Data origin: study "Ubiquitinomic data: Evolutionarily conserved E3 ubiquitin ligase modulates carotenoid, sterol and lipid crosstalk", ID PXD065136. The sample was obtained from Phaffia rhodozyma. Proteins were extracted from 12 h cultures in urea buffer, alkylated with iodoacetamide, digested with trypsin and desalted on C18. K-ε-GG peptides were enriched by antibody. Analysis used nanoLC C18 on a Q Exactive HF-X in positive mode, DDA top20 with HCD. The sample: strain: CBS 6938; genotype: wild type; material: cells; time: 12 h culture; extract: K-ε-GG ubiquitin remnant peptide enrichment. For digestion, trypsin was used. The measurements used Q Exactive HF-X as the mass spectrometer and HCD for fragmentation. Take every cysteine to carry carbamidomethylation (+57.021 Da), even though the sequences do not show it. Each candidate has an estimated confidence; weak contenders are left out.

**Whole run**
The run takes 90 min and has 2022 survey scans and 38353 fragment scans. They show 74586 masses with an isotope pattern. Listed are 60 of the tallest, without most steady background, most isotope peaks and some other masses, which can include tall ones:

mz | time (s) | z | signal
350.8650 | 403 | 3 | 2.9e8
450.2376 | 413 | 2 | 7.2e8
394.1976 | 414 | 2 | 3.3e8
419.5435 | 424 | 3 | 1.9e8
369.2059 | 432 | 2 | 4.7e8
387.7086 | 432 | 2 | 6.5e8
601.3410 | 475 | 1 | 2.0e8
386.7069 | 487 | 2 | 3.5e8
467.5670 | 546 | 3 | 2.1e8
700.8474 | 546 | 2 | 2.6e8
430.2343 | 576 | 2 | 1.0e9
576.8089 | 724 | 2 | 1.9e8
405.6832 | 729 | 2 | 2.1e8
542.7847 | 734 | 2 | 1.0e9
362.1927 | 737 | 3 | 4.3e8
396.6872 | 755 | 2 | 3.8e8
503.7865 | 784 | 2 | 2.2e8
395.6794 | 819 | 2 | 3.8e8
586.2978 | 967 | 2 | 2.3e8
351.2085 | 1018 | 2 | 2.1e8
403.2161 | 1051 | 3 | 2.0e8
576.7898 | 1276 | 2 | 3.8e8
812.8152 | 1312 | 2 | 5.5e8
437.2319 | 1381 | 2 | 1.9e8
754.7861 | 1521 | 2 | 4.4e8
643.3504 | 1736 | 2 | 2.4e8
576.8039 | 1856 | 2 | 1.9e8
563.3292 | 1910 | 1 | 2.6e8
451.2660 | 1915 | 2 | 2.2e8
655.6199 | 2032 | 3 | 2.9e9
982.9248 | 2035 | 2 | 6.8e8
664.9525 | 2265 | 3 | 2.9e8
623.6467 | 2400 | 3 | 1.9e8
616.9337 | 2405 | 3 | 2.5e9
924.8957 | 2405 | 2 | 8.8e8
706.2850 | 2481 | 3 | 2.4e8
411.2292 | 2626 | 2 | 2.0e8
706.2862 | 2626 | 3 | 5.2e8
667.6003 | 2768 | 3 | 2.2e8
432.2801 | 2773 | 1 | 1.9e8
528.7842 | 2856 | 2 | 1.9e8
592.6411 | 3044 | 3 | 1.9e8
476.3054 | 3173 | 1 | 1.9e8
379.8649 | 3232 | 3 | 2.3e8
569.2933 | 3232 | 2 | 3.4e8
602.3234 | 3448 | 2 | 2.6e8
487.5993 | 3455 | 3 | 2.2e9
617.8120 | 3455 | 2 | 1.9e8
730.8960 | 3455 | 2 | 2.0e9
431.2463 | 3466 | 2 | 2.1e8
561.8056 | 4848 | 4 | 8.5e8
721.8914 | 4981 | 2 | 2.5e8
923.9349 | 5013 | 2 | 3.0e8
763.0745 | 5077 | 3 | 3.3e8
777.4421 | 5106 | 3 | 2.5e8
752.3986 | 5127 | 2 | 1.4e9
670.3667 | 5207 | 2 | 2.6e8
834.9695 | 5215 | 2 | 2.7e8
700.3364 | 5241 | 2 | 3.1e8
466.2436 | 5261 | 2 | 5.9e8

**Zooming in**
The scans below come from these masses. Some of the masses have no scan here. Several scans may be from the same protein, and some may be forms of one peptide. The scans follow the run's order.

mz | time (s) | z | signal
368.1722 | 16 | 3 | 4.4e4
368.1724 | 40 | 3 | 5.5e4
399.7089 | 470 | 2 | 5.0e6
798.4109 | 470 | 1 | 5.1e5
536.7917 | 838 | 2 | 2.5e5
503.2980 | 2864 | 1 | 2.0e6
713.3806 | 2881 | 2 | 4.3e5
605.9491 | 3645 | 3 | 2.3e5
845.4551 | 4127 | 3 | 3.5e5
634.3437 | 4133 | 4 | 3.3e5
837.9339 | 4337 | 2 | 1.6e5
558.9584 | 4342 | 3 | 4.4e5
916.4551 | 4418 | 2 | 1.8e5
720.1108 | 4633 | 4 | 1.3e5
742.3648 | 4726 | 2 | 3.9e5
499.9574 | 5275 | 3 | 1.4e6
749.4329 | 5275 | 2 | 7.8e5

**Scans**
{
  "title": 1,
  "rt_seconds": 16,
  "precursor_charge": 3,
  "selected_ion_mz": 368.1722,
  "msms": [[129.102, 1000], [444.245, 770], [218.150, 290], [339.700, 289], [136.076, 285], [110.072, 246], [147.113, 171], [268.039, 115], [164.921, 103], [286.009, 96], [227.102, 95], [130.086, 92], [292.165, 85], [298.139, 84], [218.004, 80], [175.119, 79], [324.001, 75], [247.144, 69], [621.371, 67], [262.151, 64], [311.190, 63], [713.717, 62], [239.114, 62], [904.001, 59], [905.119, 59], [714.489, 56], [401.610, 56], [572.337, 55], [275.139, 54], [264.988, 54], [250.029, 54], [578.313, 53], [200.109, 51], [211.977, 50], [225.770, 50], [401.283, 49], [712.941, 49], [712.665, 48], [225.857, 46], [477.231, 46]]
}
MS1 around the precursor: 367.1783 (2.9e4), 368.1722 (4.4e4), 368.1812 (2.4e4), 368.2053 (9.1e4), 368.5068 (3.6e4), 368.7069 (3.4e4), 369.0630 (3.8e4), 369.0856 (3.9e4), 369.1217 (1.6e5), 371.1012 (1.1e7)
Annotated peaks:
175.12	y1 +R
262.15	y2 +S
200.11	y3 2+ +H
239.11	b2 +TH
110.07	imm H
136.08	imm Y
Proposed peptides:
1. THNSYTHSR [40%]

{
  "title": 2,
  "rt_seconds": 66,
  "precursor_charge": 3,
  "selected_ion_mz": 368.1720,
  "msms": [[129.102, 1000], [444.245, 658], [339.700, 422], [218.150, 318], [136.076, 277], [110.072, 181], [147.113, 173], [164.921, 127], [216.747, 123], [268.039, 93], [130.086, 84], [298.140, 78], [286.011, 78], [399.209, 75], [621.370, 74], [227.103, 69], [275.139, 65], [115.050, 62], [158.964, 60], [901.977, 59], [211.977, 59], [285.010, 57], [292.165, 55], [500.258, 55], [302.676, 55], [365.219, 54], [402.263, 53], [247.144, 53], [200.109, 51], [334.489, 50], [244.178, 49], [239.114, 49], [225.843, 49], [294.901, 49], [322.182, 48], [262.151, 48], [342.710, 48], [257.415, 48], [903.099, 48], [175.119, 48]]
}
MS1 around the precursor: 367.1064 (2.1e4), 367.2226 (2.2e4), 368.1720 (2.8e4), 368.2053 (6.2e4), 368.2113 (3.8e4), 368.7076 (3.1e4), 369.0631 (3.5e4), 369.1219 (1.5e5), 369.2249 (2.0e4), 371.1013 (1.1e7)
Annotated peaks:
175.12	y1 +R
262.15	y2 +S
399.21	y3 +H
200.11	y3 2+
500.26	y4 +T
334.49	y8 3+
239.11	b2 +TH
110.07	imm H
136.08	imm Y
Proposed peptides:
1. THNSYTHSR [60%]

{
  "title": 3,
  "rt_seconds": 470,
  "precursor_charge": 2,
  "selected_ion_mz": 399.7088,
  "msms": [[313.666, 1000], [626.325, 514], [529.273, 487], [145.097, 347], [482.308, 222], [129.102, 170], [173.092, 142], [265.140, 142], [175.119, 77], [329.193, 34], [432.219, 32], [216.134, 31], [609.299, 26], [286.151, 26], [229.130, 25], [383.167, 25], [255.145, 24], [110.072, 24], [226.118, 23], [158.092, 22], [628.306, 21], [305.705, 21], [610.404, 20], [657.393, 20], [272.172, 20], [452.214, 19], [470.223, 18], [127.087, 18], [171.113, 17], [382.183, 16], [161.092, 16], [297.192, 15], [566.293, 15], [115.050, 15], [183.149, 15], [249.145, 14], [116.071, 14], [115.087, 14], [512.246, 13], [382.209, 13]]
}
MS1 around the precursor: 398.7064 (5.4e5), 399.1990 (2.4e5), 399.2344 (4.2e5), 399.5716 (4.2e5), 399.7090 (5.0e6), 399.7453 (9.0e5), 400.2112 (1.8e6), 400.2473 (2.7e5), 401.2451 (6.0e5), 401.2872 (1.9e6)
Annotated peaks:
175.12	y1 +R
432.22	y3 +QE
529.27	y4 +P
265.14	y4 2+
626.33	y5 +P
313.67	y5 2+
173.09	b2 +TA
158.09	y1-NH3
286.15	y2-H2O
512.25	y4-NH3
609.30	y5-NH3
145.10	a2
226.12	internal-PQ
452.21	internal-PPQE
Proposed peptides:
1. TAPPQER [98%]

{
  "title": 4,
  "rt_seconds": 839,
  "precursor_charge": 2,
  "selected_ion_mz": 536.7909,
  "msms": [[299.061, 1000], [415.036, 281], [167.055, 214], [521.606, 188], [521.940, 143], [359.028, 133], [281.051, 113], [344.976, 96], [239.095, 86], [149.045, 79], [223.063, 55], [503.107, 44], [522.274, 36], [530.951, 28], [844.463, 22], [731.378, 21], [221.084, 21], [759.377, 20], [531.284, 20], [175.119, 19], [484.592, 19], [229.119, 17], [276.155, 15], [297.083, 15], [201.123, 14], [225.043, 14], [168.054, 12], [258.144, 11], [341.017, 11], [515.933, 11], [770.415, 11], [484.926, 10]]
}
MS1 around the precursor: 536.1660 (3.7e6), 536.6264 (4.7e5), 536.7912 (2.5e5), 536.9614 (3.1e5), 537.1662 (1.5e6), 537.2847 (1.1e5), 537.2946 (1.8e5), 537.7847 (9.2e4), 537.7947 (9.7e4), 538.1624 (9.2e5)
Annotated peaks:
175.12	y1 +R
731.38	y5
844.46	y6 +L
229.12	b2 +VE
201.12	a2
Proposed peptides:
1. VELGEQK[GG]R [90%]

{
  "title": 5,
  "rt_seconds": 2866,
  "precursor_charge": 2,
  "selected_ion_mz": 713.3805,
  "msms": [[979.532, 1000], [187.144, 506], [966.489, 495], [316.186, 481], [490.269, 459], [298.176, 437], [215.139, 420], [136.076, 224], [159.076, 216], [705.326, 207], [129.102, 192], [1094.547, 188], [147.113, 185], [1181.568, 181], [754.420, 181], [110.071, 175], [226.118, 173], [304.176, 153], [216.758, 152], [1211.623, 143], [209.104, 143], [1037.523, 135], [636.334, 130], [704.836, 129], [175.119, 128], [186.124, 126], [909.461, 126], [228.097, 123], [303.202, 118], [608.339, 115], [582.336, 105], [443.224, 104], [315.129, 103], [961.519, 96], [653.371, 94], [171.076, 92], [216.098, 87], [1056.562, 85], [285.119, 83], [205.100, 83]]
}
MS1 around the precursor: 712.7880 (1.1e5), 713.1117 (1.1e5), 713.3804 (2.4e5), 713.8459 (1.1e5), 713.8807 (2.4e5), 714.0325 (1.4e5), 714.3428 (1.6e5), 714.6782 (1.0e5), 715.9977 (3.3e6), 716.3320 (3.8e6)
Annotated peaks:
147.11	y1 +K
582.34	y5
653.37	y6 +A
754.42	y7 +T
979.53	y9 +PQ
490.27	y9 2+
1211.62	y11 +TM
215.14	b2 +TL
316.19	b3 +T
129.10	y1-H2O
961.52	y9-H2O
298.18	b3-H2O
187.14	a2
226.12	internal-PQ
110.07	imm H
Proposed peptides:
1. TLTMPQTAGLQHK [99%]

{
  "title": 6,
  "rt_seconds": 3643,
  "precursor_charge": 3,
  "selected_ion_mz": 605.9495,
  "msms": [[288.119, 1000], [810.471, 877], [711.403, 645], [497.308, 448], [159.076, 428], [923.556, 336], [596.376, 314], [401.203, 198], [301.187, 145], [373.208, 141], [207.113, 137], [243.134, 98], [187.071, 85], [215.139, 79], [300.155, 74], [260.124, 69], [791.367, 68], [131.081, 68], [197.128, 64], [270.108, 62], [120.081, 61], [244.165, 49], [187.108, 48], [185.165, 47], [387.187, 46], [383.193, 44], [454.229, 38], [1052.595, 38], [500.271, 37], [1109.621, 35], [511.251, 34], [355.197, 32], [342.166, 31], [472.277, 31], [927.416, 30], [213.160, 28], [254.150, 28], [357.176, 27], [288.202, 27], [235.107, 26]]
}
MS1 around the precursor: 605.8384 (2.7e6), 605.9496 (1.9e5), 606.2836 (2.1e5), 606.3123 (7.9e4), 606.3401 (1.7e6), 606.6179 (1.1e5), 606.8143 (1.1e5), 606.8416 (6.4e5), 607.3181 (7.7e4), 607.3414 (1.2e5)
Annotated peaks:
288.20	y2 +IR
927.42	y7
791.37	y12 2+
235.11	b2 +SF
207.11	a2
120.08	imm F
Proposed peptides:
1. SFFQEHLHEDEEIR [60%]
Likely interfering peptide: TGEIVDVPVGPK, charge 2, m/z 605.84; its peaks: b2 159.08, y2 244.17, b3 288.12, y3 301.19, b4 401.20, y5 497.31, b5 500.27, y6 596.38, y7 711.40, y8 810.47, y9 923.56, y10 1052.60, y11 1109.62

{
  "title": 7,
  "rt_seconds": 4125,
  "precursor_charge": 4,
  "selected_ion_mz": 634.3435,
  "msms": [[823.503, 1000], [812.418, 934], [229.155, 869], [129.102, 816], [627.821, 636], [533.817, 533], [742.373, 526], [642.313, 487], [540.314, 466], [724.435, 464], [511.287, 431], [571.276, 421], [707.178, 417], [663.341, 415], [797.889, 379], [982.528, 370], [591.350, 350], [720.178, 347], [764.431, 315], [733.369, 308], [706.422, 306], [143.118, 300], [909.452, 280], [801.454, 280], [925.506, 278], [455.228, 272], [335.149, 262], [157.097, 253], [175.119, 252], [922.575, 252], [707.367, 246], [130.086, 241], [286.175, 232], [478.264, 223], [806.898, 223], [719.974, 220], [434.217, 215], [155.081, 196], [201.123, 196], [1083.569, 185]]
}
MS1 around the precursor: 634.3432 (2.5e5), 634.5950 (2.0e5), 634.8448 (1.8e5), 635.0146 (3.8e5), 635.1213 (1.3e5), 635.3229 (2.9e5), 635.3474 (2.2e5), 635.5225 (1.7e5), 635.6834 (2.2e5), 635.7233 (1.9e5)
Annotated peaks:
175.12	y1 +R
335.15	y2 +C
434.22	y3 +V
571.28	y4 +H
642.31	y5 +A
812.42	y7 +GL
925.51	y8 +I
982.53	y9 +G
1083.57	y10 +T
627.82	y12 2+ +GN
663.34	y13 2+ +A
742.37	y15 2+ +GT
806.90	y16 2+ +E
724.44	b8
823.50	b9 +V
922.58	b10 +V
733.37	y15-H2O 2+
797.89	y16-H2O 2+
706.42	b8-H2O
143.12	a2
155.08	internal-PG
201.12	internal-TV
511.29	internal-PGGTVV
Proposed peptides:
1. GLIKPGGTVVEGTAGNTGIGLAHVCR [99%]

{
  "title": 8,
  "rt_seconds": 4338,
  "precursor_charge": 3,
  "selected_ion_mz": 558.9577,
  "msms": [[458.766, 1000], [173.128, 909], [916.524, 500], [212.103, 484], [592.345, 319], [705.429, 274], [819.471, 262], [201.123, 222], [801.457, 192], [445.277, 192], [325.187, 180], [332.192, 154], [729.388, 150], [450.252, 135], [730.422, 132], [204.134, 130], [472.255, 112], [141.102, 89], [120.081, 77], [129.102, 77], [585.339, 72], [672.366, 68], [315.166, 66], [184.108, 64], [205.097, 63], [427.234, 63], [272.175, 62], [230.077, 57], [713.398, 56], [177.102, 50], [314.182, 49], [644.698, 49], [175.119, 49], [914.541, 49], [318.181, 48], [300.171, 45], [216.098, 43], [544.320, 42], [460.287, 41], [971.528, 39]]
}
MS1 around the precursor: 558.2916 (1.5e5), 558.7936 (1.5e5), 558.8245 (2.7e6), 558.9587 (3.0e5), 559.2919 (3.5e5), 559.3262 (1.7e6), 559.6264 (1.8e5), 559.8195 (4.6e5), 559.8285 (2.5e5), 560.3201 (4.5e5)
Annotated peaks:
175.12	y1 +R
460.29	y4 +AIT
672.37	y6 +PD
729.39	y7 +G
971.53	y8 +K[GG]
300.17	b2 +IW
272.18	a2
120.08	imm F
Proposed peptides:
1. IWEFQK[GG]GPDAITR [90%]
Likely interfering peptide: GFIASVQQLR, charge 2, m/z 559.82; its peaks: b2 205.10, b3 318.18, y4 544.32, y6 730.42, y7 801.46, y8 914.54

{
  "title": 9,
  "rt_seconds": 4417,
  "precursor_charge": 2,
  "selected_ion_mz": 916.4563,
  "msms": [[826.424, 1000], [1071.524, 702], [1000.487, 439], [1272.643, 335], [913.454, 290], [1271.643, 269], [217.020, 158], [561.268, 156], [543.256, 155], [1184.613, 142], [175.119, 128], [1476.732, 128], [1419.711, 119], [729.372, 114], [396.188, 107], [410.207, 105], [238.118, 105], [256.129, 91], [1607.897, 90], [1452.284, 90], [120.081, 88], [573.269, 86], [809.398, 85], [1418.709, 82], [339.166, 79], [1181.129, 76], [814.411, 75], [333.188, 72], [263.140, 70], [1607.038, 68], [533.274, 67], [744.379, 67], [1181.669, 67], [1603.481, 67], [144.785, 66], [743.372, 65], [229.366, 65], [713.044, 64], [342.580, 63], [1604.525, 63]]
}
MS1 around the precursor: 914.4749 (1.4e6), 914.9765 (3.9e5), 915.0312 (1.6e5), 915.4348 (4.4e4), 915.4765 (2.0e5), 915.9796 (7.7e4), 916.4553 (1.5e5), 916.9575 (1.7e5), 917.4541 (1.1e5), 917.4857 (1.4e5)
Annotated peaks:
175.12	y1 +R
333.19	y3 +AS
729.37	y7
826.42	y8 +P
913.45	y9 +S
1000.49	y10 +S
1071.52	y11 +A
1184.61	y12 +I
1271.64	y13 +S
1418.71	y14 +F
256.13	b3 +TGP
561.27	b6 +TGF
809.40	y8-NH3
238.12	b3-H2O
339.17	b4-H2O
396.19	b5-H2O
543.26	b6-H2O
743.37	b8-H2O
814.41	b9-H2O
533.27	a6
120.08	imm F
1272.64	y13 iso1
1419.71	y14 iso1
Proposed peptides:
1. TGPTGFSIASSPPPAMASR [99%]

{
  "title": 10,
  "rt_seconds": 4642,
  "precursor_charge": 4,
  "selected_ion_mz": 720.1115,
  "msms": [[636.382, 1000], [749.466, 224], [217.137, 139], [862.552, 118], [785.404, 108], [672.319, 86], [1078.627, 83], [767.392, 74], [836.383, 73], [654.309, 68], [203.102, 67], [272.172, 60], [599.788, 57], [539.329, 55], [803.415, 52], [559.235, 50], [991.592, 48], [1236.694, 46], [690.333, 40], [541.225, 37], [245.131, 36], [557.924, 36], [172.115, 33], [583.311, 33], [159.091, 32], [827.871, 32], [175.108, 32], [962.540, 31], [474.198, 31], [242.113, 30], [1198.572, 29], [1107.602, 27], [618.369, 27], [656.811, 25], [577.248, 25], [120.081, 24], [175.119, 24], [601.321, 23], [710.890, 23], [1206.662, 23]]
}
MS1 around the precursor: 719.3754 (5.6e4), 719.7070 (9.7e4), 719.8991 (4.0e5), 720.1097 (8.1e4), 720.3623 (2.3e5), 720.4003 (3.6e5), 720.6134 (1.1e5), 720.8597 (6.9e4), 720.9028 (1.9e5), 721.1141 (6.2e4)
Annotated peaks:
175.12	y1 +R
1198.57	y10
599.79	y10 2+
656.81	y11 2+ +N
836.38	y14 2+ +PFD
557.92	y14 3+
245.13	b2 +ML
1107.60	b11
1206.66	b12 +V
827.87	y14-NH3 2+
217.14	a2
120.08	imm F
Proposed peptides:
1. MLGADVRPVPAVPFDNPQNYNHQAAR [60%]
Likely interfering peptide: TTGTSELLPPGIPR, charge 2, m/z 719.90; its peaks: b2 203.10, y2 272.17, y5 539.33, b6 577.25, y6 636.38, b7 690.33, y7 749.47, b8 803.42, y8 862.55, y9 991.59, y10 1078.63, y12 1236.69

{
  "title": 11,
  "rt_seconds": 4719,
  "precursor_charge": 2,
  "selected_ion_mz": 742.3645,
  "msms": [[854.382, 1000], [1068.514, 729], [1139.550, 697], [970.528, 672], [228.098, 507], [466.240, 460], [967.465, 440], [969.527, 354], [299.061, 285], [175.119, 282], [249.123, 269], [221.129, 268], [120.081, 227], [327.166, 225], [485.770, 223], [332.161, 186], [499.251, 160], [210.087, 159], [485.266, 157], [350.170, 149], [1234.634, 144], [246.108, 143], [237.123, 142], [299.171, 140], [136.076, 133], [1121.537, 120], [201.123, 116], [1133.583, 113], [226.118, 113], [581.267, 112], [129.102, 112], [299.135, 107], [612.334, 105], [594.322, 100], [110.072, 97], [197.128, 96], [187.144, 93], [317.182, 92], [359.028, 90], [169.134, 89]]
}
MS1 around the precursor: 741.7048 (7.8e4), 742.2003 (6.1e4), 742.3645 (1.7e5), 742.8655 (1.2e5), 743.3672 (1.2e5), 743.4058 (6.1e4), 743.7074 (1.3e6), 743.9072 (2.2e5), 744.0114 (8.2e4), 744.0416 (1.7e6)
Annotated peaks:
175.12	y1 +R
466.24	y4 +GAY
581.27	y5 +D
854.38	y7 +LC
967.47	y8 +I
1068.51	y9 +T
1139.55	y10 +A
246.11	b3 +GST
1121.54	y10-H2O
228.10	b3-H2O
327.17	b4-H2O
499.25	b6-H2O
612.33	b7-H2O
201.12	internal-TV
136.08	imm Y
Proposed peptides:
1. GSTVATILCDGAYR [99%]

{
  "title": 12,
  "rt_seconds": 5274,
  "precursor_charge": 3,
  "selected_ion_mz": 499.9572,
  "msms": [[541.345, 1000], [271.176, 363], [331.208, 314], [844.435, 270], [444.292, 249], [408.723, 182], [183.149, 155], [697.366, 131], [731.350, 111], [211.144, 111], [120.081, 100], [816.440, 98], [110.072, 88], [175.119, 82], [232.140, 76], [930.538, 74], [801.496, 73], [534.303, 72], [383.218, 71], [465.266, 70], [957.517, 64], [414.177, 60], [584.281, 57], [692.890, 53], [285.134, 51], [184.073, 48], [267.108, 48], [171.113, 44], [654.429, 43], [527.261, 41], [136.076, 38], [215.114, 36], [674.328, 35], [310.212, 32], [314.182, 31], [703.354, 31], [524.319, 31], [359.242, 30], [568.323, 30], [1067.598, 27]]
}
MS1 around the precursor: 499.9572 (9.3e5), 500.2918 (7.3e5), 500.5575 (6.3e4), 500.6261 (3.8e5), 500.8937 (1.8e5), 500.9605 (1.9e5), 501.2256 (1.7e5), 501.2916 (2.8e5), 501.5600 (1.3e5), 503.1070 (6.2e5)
Annotated peaks:
175.12	y1 +R
232.14	y2 +G
331.21	y3 +V
444.29	y4 +L
541.35	y5 +P
271.18	y5 2+
654.43	y6 +I
801.50	y7 +F
930.54	y8 +E
1067.60	y9 +H
534.30	y9 2+
692.89	y12 2+ +GLF
171.11	b2 +LG
568.32	b5 +LFH
697.37	b6 +E
844.44	b7 +F
957.52	b8 +I
215.11	y2-NH3
314.18	y3-NH3
524.32	y5-NH3
816.44	a7
183.15	internal-IP-CO
211.14	internal-IP
267.11	internal-HE
285.13	internal-FH
310.21	internal-PLV
414.18	internal-FHE
527.26	internal-LFHE
110.07	imm H
120.08	imm F
Proposed peptides:
1. LGLFHEFIPLVGR [99%]

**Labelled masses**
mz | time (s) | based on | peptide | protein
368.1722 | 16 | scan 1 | THNSYTHSR (only a guess) | protein-tyrosine-phosphatase (A0A0F7SQY7), if the peptide is right
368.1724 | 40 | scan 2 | THNSYTHSR (uncertain) | protein-tyrosine-phosphatase (A0A0F7SQY7), if the peptide is right
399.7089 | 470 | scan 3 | TAPPQER | acireductone dioxygenase (Fe(2+)-requiring) (A0A0F7SSG8)
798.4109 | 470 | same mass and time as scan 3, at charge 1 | TAPPQER | acireductone dioxygenase (Fe(2+)-requiring) (A0A0F7SSG8)
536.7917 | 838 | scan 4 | VELGEQK[GG]R | protein-tyrosine-phosphatase (A0A0F7SQY7)
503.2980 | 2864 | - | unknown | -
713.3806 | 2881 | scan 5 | TLTMPQTAGLQHK | protein-tyrosine-phosphatase (A0A0F7SQY7)
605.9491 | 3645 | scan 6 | SFFQEHLHEDEEIR (uncertain) | acireductone dioxygenase (Fe(2+)-requiring) (A0A0F7SSG8), if the peptide is right
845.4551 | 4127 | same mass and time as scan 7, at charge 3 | GLIKPGGTVVEGTAGNTGIGLAHVCR | Cysteine synthase 1 (A0A0F7SJ35)
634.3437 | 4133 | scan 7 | GLIKPGGTVVEGTAGNTGIGLAHVCR | Cysteine synthase 1 (A0A0F7SJ35)
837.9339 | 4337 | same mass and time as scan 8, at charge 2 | IWEFQK[GG]GPDAITR | protein-tyrosine-phosphatase (A0A0F7SQY7)
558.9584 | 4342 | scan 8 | IWEFQK[GG]GPDAITR | protein-tyrosine-phosphatase (A0A0F7SQY7)
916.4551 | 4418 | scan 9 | TGPTGFSIASSPPPAMASR | protein-tyrosine-phosphatase (A0A0F7SQY7)
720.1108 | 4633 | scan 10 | MLGADVRPVPAVPFDNPQNYNHQAAR (uncertain) | Cysteine synthase 1 (A0A0F7SJ35), if the peptide is right
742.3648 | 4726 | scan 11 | GSTVATILCDGAYR | Cysteine synthase 1 (A0A0F7SJ35)
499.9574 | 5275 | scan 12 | LGLFHEFIPLVGR | acireductone dioxygenase (Fe(2+)-requiring) (A0A0F7SSG8)
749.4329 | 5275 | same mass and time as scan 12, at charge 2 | LGLFHEFIPLVGR | acireductone dioxygenase (Fe(2+)-requiring) (A0A0F7SSG8)

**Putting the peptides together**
- Scans 3 and 12: 2 peptides of acireductone dioxygenase (Fe(2+)-requiring) (A0A0F7SSG8, Phaffia rhodozyma). These scans cover residues 31-43 and 110-116 of its 139 residues. Scan 6 may belong here too.
- Scans 4, 5, 8 and 9: 4 peptides of protein-tyrosine-phosphatase (A0A0F7SQY7, Phaffia rhodozyma). These scans cover residues 161-179, 324-336, 438-450 and 514-521 of its 1122 residues. Scans 1 and 2 may belong here too.
- Scans 7 and 11: 2 peptides of Cysteine synthase 1 (A0A0F7SJ35, Phaffia rhodozyma). These scans cover residues 86-111 and 326-339 of its 370 residues. Scan 10 may belong here too.